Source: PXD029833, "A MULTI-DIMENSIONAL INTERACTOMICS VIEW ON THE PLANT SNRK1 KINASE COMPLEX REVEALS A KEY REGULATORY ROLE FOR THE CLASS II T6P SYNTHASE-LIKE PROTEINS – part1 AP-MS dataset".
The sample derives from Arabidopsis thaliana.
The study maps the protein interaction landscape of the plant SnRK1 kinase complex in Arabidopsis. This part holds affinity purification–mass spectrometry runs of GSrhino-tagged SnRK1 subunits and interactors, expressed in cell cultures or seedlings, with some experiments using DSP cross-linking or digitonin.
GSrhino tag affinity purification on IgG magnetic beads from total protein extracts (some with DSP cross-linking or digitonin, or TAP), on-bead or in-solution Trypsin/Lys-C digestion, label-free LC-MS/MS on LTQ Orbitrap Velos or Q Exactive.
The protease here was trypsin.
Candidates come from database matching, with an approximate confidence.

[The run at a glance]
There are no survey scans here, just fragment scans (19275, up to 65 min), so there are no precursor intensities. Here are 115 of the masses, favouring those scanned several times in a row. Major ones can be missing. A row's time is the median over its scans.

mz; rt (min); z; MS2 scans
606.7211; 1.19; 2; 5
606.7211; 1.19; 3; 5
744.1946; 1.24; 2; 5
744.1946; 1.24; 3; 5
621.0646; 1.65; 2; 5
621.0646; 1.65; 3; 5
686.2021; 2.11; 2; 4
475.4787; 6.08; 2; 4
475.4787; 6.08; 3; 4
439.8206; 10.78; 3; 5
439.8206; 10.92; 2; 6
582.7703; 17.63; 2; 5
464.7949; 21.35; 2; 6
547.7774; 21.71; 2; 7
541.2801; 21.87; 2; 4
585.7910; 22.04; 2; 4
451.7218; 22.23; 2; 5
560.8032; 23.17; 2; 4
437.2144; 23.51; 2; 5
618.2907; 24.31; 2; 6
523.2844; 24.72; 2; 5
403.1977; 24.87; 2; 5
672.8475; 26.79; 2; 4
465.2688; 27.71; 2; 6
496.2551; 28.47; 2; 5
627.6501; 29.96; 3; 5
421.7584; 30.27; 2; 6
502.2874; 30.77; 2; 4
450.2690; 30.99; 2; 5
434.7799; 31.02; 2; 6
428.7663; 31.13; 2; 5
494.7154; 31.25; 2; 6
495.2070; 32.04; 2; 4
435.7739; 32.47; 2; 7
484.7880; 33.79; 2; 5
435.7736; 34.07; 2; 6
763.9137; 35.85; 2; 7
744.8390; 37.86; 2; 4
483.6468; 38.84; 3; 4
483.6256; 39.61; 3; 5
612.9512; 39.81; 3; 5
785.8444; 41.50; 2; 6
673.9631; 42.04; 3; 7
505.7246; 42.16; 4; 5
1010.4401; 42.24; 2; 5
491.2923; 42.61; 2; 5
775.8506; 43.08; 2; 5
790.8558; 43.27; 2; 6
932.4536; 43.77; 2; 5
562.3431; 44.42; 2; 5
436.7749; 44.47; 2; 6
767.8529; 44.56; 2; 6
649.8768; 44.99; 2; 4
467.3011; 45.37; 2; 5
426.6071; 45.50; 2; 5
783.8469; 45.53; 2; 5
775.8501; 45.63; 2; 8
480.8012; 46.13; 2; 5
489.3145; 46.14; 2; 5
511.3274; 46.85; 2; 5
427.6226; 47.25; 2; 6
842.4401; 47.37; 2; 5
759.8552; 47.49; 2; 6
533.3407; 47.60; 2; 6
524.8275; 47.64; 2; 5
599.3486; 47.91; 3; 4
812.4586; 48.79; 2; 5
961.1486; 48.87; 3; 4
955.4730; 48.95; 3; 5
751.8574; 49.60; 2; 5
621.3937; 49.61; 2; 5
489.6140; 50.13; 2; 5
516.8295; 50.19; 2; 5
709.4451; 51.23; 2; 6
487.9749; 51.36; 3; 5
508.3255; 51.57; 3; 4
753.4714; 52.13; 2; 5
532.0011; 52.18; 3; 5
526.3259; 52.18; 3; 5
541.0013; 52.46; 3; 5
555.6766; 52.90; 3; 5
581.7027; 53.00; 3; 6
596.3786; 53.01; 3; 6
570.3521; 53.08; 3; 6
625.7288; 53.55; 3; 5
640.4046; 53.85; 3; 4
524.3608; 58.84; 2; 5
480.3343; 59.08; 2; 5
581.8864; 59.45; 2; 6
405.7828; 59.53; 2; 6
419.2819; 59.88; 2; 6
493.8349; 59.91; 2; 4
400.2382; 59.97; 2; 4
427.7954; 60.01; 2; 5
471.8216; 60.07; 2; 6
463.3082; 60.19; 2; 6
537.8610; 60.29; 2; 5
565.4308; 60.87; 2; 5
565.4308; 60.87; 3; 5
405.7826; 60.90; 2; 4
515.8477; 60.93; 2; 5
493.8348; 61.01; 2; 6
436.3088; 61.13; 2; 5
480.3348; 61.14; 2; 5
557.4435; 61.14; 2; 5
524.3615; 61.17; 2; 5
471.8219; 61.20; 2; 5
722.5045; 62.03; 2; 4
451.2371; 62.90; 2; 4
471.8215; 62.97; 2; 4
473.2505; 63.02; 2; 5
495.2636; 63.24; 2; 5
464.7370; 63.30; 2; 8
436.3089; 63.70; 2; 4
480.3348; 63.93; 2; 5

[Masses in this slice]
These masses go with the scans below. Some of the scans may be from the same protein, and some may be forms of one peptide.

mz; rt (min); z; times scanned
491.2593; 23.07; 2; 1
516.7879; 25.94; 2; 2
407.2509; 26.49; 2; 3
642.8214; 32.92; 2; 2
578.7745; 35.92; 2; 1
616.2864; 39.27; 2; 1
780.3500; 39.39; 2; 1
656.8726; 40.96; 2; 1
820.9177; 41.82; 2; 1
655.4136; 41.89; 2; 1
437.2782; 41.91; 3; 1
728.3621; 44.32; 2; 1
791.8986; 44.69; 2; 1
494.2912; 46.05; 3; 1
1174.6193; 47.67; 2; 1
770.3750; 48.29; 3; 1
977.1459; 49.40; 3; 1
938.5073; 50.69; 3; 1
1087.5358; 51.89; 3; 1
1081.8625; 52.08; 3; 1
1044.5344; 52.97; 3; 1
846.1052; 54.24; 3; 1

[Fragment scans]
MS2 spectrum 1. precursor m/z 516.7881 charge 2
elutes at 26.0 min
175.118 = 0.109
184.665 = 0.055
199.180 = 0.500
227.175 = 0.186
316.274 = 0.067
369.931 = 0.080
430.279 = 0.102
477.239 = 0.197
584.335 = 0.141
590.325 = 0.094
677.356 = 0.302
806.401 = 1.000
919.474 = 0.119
Peak annotations: 175.118 y_1 +R; 477.239 y_4 +SQS; 590.325 y_5 +I; 677.356 y_6 +S; 806.401 y_7 +E; 227.175 b_2 +LI; 199.180 a_2
Best candidate: LIESISQSR (99%)

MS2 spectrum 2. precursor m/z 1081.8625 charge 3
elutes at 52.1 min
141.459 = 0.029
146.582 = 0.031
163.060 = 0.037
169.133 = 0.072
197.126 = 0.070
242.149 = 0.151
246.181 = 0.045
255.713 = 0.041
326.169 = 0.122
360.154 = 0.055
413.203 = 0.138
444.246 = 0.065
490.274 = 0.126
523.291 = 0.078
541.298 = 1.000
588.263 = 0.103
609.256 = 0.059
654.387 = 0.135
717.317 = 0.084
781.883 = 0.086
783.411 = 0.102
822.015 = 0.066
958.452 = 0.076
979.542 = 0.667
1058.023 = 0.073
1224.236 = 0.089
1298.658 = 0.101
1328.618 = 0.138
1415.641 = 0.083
Peak annotations: 444.246 y_4; 541.298 y_5 +P; 654.387 y_6 +L; 783.411 y_7 +E; 979.542 y_9 +PV; 490.274 y_9 2+; 242.149 b_2 +IQ; 958.452 b_8; 1328.618 b_11 +LQE; 1415.641 b_12 +S; 523.291 y_5-H2O; 169.133 PV-CO internal; 197.126 PV internal; 326.169 PVE internal; 360.154 PFD internal; 588.263 PFDID internal
Best candidate: IQPFDIDELQESFQLNDMTPVELPPAEK (90%)

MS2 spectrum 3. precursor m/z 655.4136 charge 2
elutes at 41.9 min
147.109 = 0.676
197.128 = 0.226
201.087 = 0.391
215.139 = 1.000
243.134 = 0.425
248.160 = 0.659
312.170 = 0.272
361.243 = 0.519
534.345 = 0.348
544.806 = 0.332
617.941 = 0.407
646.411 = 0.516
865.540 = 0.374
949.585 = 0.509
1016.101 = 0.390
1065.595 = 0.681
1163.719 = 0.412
Peak annotations: 248.160 y_2 +TK; 361.243 y_3 +L; 534.345 y_9 2+; 243.134 b_2 +EI; 949.585 b_8; 1163.719 b_10 +LT; 215.139 a_2; 646.411 p-H2O 2+
Best candidate: EILIRNPLLTK (90%)

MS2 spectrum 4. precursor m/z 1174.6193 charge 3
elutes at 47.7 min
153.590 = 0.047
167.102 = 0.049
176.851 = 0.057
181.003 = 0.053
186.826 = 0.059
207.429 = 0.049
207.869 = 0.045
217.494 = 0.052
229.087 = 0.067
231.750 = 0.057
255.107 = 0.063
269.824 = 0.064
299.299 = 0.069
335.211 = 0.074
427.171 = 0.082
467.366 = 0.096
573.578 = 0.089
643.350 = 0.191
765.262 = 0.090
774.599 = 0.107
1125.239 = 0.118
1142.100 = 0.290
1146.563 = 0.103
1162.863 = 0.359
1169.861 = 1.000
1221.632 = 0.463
Peak annotations: none made
Best candidate: unidentified

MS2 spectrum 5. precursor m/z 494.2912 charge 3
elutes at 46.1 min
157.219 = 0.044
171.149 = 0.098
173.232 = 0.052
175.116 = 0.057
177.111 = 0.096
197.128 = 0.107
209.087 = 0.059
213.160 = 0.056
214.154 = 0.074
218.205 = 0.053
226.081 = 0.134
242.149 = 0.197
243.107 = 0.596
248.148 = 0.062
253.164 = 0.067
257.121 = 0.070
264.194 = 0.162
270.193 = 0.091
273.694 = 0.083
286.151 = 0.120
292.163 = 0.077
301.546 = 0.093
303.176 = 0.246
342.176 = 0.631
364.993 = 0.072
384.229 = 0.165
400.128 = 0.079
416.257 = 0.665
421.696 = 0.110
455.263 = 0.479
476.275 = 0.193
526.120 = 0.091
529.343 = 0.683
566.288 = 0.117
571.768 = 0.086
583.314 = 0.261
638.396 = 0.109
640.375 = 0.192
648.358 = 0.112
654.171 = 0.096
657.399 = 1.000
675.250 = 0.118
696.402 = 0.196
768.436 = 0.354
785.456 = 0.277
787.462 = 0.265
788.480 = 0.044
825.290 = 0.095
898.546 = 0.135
Peak annotations: 303.176 y_2 +RQ; 416.257 y_3 +L; 529.343 y_4 +I; 657.399 y_5 +Q; 785.456 y_6 +Q; 898.546 y_7 +L; 243.107 b_2 +NQ; 342.176 b_3 +V; 455.263 b_4 +L; 583.314 b_5 +Q; 696.402 b_6 +L; 286.151 y_2-NH3; 640.375 y_5-NH3; 768.436 y_6-NH3; 226.081 b_2-NH3; 566.288 b_5-NH3; 213.160 VL internal; 214.154 LQ-CO internal; 242.149 LQ internal; 257.121 QQ internal; 270.193 LR internal
Best candidate: NQVLQLQQILRQ (99%)

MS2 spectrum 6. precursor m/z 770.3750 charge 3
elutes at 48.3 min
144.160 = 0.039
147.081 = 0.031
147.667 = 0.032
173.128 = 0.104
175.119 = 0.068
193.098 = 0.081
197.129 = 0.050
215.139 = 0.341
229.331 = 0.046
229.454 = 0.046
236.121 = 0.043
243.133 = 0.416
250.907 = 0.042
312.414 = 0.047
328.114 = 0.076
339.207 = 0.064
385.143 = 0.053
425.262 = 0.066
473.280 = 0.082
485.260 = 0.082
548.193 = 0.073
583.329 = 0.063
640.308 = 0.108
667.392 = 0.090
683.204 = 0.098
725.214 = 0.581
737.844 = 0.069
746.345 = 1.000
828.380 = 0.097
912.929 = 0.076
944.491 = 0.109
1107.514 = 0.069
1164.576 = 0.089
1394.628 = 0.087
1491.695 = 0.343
Peak annotations: 175.119 y_1 +R; 425.262 y_3 +HL; 667.392 y_5 +LE; 944.491 y_7 +NY; 1164.576 y_9 +GY; 640.308 y_10 2+ +D; 1394.628 y_11 +D; 1491.695 y_12 +P; 746.345 y_12 2+; 912.929 y_15 2+ +LGY; 243.133 b_2 +EI; 485.260 b_4 +LE; 737.844 y_12-NH3 2+; 215.139 a_2; 328.114 PDD internal
Best candidate: EILELGYPDDGYNYLEHLR (99%)

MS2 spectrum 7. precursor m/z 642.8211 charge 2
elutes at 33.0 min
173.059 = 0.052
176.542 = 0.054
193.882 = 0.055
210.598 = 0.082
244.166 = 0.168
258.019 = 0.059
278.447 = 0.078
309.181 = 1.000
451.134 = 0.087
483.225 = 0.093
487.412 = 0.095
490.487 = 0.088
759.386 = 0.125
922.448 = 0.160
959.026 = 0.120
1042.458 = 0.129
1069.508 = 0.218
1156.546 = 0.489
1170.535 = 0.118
Peak annotations: 244.166 y_2 +PK; 759.386 y_6; 922.448 y_7 +Y; 1069.508 y_8 +F; 1156.546 y_9 +S
Best candidate: KSFYSWQNPK (99%)

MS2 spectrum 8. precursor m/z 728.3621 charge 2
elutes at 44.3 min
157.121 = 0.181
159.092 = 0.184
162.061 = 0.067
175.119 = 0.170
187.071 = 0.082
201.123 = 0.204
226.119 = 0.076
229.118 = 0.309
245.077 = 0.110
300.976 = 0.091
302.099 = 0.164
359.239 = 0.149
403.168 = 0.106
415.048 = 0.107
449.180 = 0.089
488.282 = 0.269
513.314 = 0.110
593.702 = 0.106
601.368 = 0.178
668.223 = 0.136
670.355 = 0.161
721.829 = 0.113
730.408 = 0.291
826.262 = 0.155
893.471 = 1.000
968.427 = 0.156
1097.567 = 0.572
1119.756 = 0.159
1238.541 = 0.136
Peak annotations: none made
Best candidate: unassigned

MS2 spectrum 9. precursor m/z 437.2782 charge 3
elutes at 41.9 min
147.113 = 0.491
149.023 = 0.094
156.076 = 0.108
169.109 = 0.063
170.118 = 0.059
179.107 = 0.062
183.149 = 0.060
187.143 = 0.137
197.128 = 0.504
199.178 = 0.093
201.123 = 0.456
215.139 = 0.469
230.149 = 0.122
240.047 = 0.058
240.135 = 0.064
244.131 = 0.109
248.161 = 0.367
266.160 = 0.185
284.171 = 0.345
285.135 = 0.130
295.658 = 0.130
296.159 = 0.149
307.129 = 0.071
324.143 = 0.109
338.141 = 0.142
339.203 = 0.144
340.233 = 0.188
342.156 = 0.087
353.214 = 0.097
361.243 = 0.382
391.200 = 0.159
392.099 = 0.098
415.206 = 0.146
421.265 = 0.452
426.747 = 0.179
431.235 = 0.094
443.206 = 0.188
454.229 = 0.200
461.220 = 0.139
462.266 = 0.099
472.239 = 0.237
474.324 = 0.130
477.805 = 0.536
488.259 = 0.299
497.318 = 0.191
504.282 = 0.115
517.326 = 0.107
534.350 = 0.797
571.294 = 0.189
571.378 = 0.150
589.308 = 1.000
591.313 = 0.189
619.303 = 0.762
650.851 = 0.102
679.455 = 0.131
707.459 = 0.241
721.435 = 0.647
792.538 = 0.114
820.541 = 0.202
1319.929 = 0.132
Same neutral mass as scan 3, at another charge and at about the same time. The peaks in common include that scan's y_2, y_3 and y_9 2+.
Peak annotations: 147.113 y_1 +K; 248.161 y_2 +T; 361.243 y_3 +L; 474.324 y_4 +L; 571.378 y_5 +P; 421.265 y_7 2+ +RN; 477.805 y_8 2+ +I; 534.350 y_9 2+ +L; 230.149 y_2-H2O; 721.435 b_6-H2O; 215.139 a_2; 497.318 LIRN internal
Best candidate: EILIRNPLLTK (99%)
Another precursor seems to contribute: DLKDFVTGFHK/3 at m/z 436.23, with 284.171 y_2; 472.239 b_4; 488.259 y_4; 589.308 y_5; 619.303 b_5

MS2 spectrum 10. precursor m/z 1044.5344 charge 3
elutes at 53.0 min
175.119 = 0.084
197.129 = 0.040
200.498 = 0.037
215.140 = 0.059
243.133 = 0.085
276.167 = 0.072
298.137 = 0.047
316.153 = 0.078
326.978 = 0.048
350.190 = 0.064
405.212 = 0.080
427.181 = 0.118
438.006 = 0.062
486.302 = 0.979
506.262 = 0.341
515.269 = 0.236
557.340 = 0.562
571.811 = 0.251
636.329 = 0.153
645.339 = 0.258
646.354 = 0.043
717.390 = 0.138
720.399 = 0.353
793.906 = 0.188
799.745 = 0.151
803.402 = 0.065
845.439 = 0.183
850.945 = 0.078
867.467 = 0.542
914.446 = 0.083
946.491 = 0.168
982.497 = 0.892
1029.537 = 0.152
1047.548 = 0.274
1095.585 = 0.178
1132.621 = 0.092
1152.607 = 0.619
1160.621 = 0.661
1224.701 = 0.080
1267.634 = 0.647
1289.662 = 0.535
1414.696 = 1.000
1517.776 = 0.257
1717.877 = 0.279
Peak annotations: 175.119 y_1 +R; 276.167 y_2 +T; 486.302 y_4 +PI; 557.340 y_5 +A; 720.399 y_6 +Y; 867.467 y_7 +F; 982.497 y_8 +D; 1095.585 y_9 +I; 1152.607 y_10 +G; 1267.634 y_11 +D; 1414.696 y_12 +F; 646.354 b_6; 717.390 b_7 +A; 845.439 b_8 +Q; 946.491 b_9 +T; 1047.548 b_10 +T; 1160.621 b_11 +I; 1289.662 b_12 +E; 645.339 b_12 2+; 1517.776 b_14 +ID; 1717.877 b_16 +SL; 350.190 b_7-H2O 2+; 1029.537 b_10-H2O; 515.269 b_10-H2O 2+; 571.811 b_11-H2O 2+; 636.329 b_12-H2O 2+; 793.906 b_15-H2O 2+; 850.945 b_16-NH3 2+; 197.129 TL-H2O internal; 215.140 TL internal; 243.133 IE internal
Best candidate: RTLSSTAQTTIEIDSLFDGIDFYAPITR (99%)

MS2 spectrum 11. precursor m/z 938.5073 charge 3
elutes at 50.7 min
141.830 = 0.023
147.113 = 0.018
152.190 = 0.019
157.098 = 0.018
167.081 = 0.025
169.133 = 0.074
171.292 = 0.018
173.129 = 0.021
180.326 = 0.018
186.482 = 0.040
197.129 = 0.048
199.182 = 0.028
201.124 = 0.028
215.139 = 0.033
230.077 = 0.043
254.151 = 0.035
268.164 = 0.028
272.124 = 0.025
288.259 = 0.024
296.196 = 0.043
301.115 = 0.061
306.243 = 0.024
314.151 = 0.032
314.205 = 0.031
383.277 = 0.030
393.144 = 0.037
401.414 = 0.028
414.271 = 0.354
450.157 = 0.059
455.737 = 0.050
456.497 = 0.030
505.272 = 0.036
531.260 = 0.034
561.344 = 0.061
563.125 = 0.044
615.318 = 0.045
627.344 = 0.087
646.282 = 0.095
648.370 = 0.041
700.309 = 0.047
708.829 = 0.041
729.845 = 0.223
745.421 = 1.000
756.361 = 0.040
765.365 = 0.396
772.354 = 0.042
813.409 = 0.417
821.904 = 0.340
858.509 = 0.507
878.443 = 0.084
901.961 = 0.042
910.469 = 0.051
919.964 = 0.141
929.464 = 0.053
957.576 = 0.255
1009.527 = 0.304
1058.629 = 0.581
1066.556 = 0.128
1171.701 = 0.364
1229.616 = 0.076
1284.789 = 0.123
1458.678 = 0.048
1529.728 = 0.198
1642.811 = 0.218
Peak annotations: 147.113 y_1 +K; 414.271 y_4 +PGI; 561.344 y_5 +F; 648.370 y_6 +S; 745.421 y_7 +P; 858.509 y_8 +L; 957.576 y_9 +V; 1058.629 y_10 +T; 1171.701 y_11 +I; 1284.789 y_12 +L; 383.277 b_3 +ILR; 627.344 b_5 +ED; 813.409 b_7 +GE; 910.469 b_8 +P; 455.737 b_8 2+; 1009.527 b_9 +V; 505.272 b_9 2+; 1066.556 b_10 +G; 1229.616 b_11 +Y; 615.318 b_11 2+; 1458.678 b_13 +ND; 729.845 b_13 2+; 1529.728 b_14 +A; 765.365 b_14 2+; 1642.811 b_15 +L; 821.904 b_15 2+; 878.443 b_16 2+ +I; 756.361 b_14-H2O 2+; 919.964 b_17-H2O 2+; 199.182 a_2; 157.098 VG internal; 169.133 PV-CO internal; 173.129 TV-CO internal; 197.129 PV internal; 201.124 TV internal; 215.139 IT internal; 230.077 ND internal; 254.151 PVG internal; 268.164 PGI internal; 296.196 ITV-H2O internal; 301.115 NDA internal; 314.205 ITV internal; 646.282 PVGYND internal
Best candidate: ILREDGEPVGYNDALITVLPSFPGIK (99%)

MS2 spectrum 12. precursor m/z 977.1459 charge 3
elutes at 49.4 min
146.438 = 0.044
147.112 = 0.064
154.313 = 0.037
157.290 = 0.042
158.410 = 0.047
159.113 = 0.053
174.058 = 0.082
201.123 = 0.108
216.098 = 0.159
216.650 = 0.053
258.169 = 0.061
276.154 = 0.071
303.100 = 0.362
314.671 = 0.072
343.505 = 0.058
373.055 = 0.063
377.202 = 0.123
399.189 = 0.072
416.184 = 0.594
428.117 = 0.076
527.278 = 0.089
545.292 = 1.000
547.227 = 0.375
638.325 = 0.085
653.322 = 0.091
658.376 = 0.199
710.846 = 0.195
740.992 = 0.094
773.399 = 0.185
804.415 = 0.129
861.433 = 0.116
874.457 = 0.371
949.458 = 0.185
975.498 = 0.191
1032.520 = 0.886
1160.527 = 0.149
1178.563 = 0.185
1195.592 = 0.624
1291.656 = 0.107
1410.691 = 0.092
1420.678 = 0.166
Peak annotations: 147.112 y_1 +K; 276.154 y_2 +E; 377.202 y_3 +T; 545.292 y_5 +PA; 658.376 y_6 +L; 773.399 y_7 +D; 874.457 y_8 +T; 975.498 y_9 +T; 1032.520 y_10 +G; 1195.592 y_11 +Y; 1410.691 y_13 +SQ; 174.058 b_1 +[Acetyl]-M; 303.100 b_2 +E; 416.184 b_3 +L; 547.227 b_4 +M; 1178.563 b_10; 1291.656 b_11 +I; 1420.678 b_12 +E; 710.846 b_12 2+; 949.458 b_16 2+; 527.278 y_5-H2O; 653.322 y_12-H2O 2+; 201.123 SI internal; 216.098 SQ internal; 399.189 PATE internal
Best candidate: [Acetyl]-MELMAKPTFSIEVSQYGTTDLPATEK (99%)

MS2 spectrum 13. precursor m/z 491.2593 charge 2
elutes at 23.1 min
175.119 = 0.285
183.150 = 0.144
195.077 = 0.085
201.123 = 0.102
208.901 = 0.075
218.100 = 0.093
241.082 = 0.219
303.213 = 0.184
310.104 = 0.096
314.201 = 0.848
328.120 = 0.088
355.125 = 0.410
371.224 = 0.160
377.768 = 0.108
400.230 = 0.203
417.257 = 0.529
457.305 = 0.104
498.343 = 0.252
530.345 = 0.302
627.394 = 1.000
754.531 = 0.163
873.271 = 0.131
Peak annotations: 175.119 y_1 +R; 303.213 y_2 +K; 417.257 y_3 +N; 530.345 y_4 +L; 627.394 y_5 +P; 314.201 y_5 2+; 371.224 y_6 2+ +N; 241.082 b_2 +[Gln->pyro-Glu]-QE; 355.125 b_3 +N; 400.230 y_3-NH3
Best candidate: [Gln->pyro-Glu]-QENPLNKR (99%)

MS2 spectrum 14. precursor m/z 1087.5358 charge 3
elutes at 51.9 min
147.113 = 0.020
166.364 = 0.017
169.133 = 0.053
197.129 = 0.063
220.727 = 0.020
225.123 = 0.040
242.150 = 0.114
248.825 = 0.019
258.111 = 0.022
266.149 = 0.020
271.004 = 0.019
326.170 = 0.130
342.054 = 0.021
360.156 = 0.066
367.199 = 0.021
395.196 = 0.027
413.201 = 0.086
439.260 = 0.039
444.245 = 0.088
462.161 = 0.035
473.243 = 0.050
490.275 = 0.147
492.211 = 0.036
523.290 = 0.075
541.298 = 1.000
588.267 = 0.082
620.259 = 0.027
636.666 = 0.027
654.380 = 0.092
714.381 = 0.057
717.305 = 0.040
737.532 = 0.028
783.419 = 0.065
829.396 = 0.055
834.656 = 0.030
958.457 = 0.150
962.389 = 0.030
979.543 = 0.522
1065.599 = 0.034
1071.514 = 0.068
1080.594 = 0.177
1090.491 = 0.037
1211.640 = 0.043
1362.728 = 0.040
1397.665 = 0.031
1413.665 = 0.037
Peak annotations: 147.113 y_1 +K; 444.245 y_4 +PAE; 541.298 y_5 +P; 654.380 y_6 +L; 783.419 y_7 +E; 979.543 y_9 +PV; 490.275 y_9 2+; 1080.594 y_10 +T; 242.150 b_2 +IQ; 714.381 b_6; 958.457 b_8 +DE; 523.290 y_5-H2O; 225.123 b_2-NH3; 1397.665 b_12-H2O; 169.133 PV-CO internal; 197.129 PV internal; 266.149 PPA internal; 326.170 PVE internal; 360.156 PFD internal; 492.211 QESF internal; 588.267 PFDID internal; 717.305 PFDIDE internal
Best candidate: IQPFDIDELQESFQLNDM[Oxidation]TPVELPPAEK as its M+1 isotope (90%)

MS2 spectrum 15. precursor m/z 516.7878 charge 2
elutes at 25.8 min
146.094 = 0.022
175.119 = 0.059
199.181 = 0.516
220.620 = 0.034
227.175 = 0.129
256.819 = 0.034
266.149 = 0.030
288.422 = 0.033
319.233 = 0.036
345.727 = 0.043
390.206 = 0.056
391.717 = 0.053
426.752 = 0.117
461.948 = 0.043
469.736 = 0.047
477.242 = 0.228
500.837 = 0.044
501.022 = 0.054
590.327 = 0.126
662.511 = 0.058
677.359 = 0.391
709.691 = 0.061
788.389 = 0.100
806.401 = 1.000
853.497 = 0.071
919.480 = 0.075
The same precursor as scan 1 and at about the same time. Recurring here: that scan's b_2, y_1, y_4, y_5, y_6 and y_7.
Peak annotations: 175.119 y_1 +R; 390.206 y_3 +QS; 477.242 y_4 +S; 590.327 y_5 +I; 677.359 y_6 +S; 806.401 y_7 +E; 919.480 y_8 +I; 227.175 b_2 +LI; 788.389 y_7-H2O; 199.181 a_2
Best candidate: LIESISQSR (99%)

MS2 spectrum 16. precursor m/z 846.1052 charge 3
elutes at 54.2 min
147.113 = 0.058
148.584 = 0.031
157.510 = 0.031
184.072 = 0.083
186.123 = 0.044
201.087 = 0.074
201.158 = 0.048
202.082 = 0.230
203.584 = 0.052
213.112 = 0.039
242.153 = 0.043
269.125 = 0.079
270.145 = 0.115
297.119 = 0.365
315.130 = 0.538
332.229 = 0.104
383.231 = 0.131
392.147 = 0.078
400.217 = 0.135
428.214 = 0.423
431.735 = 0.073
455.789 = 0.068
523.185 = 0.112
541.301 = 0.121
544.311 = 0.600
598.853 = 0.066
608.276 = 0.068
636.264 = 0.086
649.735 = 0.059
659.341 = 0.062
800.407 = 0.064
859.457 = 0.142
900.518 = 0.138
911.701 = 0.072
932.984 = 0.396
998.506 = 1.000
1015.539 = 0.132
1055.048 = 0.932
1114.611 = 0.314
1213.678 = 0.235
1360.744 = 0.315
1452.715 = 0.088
Peak annotations: 147.113 y_1 +K; 332.229 y_3 +GK; 544.311 y_5 +PD; 659.341 y_6 +D; 900.518 y_8 +KL; 1015.539 y_9 +D; 1114.611 y_10 +V; 1213.678 y_11 +V; 1360.744 y_12 +F; 859.457 y_15 2+ +EDI; 932.984 y_16 2+ +F; 998.506 y_17 2+ +M; 1055.048 y_18 2+ +I; 201.087 b_2 +[Acetyl]-AS; 315.130 b_3 +N; 428.214 b_4 +I; 541.301 b_5 +I; 297.119 b_3-H2O; 400.217 a_4; 184.072 SN-H2O internal; 186.123 GK internal; 202.082 SN internal; 392.147 FED internal; 523.185 MFED internal
Best candidate: [Acetyl]-ASNIIMFEDIFVVDKLDPDGKK (99%)

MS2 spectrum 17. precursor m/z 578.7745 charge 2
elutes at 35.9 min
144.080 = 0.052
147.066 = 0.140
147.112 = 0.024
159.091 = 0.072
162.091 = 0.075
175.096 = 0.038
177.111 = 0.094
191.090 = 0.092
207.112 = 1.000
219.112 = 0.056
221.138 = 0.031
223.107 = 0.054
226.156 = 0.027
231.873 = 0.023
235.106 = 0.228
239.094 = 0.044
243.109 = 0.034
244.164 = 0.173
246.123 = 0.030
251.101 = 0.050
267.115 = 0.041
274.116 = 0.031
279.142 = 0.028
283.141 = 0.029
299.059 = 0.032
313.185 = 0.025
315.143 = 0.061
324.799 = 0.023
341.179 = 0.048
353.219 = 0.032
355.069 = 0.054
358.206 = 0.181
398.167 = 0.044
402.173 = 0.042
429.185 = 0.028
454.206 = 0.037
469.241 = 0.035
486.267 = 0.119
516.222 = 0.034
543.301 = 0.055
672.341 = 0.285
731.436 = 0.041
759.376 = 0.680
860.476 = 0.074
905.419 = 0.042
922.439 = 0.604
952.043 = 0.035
Relative to scan 7, the neutral mass is about 128.09 Da lighter. Recurring here: scan 7's y_2, y_6 and y_7.
Peak annotations: 147.112 y_1 +K; 244.164 y_2 +P; 358.206 y_3 +N; 486.267 y_4 +Q; 672.341 y_5 +W; 759.376 y_6 +S; 922.439 y_7 +Y; 235.106 b_2 +SF; 398.167 b_3 +Y; 226.156 y_2-H2O; 341.179 y_3-NH3; 469.241 y_4-NH3; 905.419 y_7-NH3; 207.112 a_2; 223.107 YS-CO internal; 243.109 QN internal; 246.123 SW-CO internal; 251.101 YS internal; 274.116 SW internal; 315.143 WQ internal; 402.173 SWQ internal; 429.185 WQN internal; 159.091 imm(W)
Best candidate: SFYSWQNPK (99%)

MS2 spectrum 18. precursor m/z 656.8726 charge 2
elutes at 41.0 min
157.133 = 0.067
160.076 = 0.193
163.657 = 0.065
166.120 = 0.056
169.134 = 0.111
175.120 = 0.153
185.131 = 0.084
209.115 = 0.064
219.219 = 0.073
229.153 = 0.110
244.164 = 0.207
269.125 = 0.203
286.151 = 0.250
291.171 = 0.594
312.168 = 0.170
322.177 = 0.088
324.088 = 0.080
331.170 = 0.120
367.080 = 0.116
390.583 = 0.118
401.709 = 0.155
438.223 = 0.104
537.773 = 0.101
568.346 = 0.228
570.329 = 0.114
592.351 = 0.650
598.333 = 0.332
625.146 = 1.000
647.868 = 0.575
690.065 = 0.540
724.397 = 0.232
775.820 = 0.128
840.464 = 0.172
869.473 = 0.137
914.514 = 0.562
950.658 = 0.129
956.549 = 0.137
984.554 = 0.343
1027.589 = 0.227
Peak annotations: 175.120 y_1 +R; 914.514 y_8; 1027.589 y_9 +I; 592.351 y_10 2+ +R; 286.151 b_2 +ER; 724.397 b_6; 984.554 b_8 +FL; 312.168 y_3-NH3; 269.125 b_2-NH3; 647.868 p-H2O 2+
Best candidate: ERIPVEFLPGR (99%)

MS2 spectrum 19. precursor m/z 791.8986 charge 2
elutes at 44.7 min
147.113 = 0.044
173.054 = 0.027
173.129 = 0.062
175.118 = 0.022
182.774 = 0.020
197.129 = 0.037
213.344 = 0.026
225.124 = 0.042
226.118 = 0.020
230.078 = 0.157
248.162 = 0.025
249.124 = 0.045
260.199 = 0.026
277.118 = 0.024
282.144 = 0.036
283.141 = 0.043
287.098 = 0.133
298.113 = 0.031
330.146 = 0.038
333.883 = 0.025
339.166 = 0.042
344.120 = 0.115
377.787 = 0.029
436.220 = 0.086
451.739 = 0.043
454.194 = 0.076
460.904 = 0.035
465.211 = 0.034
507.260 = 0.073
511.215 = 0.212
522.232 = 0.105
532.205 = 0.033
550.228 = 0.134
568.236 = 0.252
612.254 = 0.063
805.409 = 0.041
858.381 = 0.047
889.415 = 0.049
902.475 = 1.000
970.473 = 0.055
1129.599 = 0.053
Peak annotations: 147.113 y_1 +K; 248.162 y_2 +T; 436.220 y_4 +GM; 507.260 y_5 +A; 805.409 y_8 +ANL; 902.475 y_9 +P; 451.739 y_9 2+; 1129.599 y_12 +GGL; 225.124 b_2 +[Gln->pyro-Glu]-QI; 282.144 b_3 +G; 339.166 b_4 +G; 454.194 b_5 +D; 511.215 b_6 +G; 568.236 b_7 +G; 550.228 b_7-H2O; 197.129 a_2; 173.054 GD internal; 230.078 GGD internal; 283.141 PAN internal; 287.098 GGDG internal
Best candidate: [Gln->pyro-Glu]-QIGGDGGLPANLAGMTK (99%)

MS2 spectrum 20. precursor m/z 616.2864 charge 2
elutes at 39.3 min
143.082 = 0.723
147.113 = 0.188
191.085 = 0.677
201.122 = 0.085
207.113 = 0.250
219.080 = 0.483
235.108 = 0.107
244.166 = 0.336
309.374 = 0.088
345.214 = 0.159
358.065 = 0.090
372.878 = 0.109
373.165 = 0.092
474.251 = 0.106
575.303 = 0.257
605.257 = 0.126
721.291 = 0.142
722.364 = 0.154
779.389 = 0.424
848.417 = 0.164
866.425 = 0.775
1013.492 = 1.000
Peak annotations: 147.113 y_1 +K; 244.166 y_2 +P; 345.214 y_3 +T; 474.251 y_4 +E; 575.303 y_5 +T; 722.364 y_6 +F; 779.389 y_7 +G; 866.425 y_8 +S; 1013.492 y_9 +F; 219.080 b_2 +SM; 848.417 y_8-H2O; 191.085 a_2; 207.113 FS-CO internal; 235.108 FS internal
Best candidate: SMFSGFTETPK (99%)

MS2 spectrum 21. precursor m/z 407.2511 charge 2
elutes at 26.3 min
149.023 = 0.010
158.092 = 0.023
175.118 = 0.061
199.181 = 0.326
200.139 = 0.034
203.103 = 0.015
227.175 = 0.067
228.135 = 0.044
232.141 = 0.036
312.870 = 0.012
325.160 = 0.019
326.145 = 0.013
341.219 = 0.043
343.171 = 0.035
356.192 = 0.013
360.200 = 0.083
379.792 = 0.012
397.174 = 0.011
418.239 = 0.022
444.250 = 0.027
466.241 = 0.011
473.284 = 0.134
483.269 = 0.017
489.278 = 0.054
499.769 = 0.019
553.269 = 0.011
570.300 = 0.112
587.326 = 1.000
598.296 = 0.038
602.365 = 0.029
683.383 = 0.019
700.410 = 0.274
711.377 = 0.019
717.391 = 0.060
Peak annotations: 175.118 y_1 +R; 232.141 y_2 +G; 360.200 y_3 +Q; 473.284 y_4 +L; 587.326 y_5 +N; 700.410 y_6 +I; 227.175 b_2 +II; 341.219 b_3 +N; 158.092 y_1-NH3; 343.171 y_3-NH3; 570.300 y_5-NH3; 683.383 y_6-NH3; 199.181 a_2; 200.139 IN-CO internal; 228.135 IN internal; 356.192 NLQ internal
Best candidate: IINLQGR (99%)

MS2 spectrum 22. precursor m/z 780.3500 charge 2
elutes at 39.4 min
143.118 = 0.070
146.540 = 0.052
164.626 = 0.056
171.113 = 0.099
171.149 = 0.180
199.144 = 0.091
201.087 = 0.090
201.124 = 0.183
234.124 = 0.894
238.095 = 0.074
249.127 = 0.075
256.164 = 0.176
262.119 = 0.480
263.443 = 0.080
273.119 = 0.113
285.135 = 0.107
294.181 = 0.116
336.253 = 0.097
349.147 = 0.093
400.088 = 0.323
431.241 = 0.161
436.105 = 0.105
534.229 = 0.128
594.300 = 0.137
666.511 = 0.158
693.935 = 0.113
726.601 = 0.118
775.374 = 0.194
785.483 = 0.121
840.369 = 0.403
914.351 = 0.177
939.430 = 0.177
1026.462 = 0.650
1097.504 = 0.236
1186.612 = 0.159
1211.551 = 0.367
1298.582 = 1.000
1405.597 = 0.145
Peak annotations: 294.181 y_2 +FK; 431.241 y_3 +H; 594.300 y_4 +Y; 840.369 y_6 +MD; 939.430 y_7 +V; 1026.462 y_8 +S; 1097.504 y_9 +A; 1211.551 y_10 +N; 1298.582 y_11 +S; 262.119 b_2 +NF; 349.147 b_3 +S; 534.229 b_5 +NA; 234.124 a_2; 273.119 SNA internal; 285.135 HF internal
Best candidate: NFSNASVMDYHFK (99%)

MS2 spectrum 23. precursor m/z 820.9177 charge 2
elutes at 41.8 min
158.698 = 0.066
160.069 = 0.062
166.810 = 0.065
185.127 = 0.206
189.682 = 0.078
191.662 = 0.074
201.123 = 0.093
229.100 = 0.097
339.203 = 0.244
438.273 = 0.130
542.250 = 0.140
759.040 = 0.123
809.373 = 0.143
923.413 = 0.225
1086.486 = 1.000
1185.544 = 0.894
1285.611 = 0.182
Peak annotations: 809.373 y_6; 923.413 y_7 +N; 1086.486 y_8 +Y; 1185.544 y_9 +V; 185.127 b_2 +IA; 339.203 b_4-H2O; 201.123 TV internal
Best candidate: IAATVVYNEYINDR (90%)

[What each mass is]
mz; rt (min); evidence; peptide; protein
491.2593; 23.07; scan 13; [Gln->pyro-Glu]-QENPLNKR; O3L4
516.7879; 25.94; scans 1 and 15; LIESISQSR; MED19A
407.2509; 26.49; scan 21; IINLQGR; Low temperature viability protein (A0A5S9XJE9)
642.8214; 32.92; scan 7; KSFYSWQNPK; O3L4
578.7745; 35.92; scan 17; SFYSWQNPK; O3L4
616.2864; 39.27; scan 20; SMFSGFTETPK; At5g64680
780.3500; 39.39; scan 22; NFSNASVMDYHFK; Expressed protein (Q9SJL4)
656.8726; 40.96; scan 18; ERIPVEFLPGR; Low temperature viability protein (A0A5S9XJE9)
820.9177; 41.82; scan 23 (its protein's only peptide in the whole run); IAATVVYNEYINDR; KIN17 (rests on one peptide)
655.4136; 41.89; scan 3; EILIRNPLLTK; ESP1 (A0A178W8Y4)
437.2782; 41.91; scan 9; EILIRNPLLTK; ESP1 (A0A178W8Y4)
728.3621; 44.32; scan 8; unassigned; -
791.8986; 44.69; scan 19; [Gln->pyro-Glu]-QIGGDGGLPANLAGMTK; ESP1 (A0A178W8Y4)
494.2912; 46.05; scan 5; NQVLQLQQILRQ; ESP1 (A0A178W8Y4)
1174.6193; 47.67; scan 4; unassigned; -
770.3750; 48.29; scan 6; EILELGYPDDGYNYLEHLR; Low temperature viability protein (A0A5S9XJE9)
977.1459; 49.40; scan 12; [Acetyl]-MELMAKPTFSIEVSQYGTTDLPATEK; O3L4
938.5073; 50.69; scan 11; ILREDGEPVGYNDALITVLPSFPGIK; BLP1
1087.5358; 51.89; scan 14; IQPFDIDELQESFQLNDM[Oxidation]TPVELPPAEK as its M+1 isotope; MED19A
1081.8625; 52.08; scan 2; IQPFDIDELQESFQLNDMTPVELPPAEK; MED19A
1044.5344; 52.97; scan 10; RTLSSTAQTTIEIDSLFDGIDFYAPITR; HSP70-3
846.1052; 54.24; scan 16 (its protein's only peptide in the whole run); [Acetyl]-ASNIIMFEDIFVVDKLDPDGKK; NRPB8B (rests on one peptide)

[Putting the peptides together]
- Scans 1, 2, 14 and 15: 2 peptides of Mediator of RNA polymerase II transcription subunit 19a (MED19A, Q9FMP0). These scans cover residues 68-76 and 82-109 of its 221 residues.
- Scans 3, 5, 9 and 19: 3 peptides of ESP1 (AXX17_At1g68120, A0A178W8Y4). These scans cover residues 5-21, 44-54 and 377-388 of its 388 residues.
- Scans 6, 18 and 21: 3 peptides of Low temperature viability protein (C24_LOCUS15236, A0A5S9XJE9). These scans cover residues 92-110 and 411-428 of its 505 residues.
- Scans 7, 12, 13 and 17: 4 peptides of Protein OXIDATIVE STRESS 3 LIKE 4 (O3L4, Q8L9W8). These scans cover residues 1-26, 137-144 and 156-165 of its 240 residues.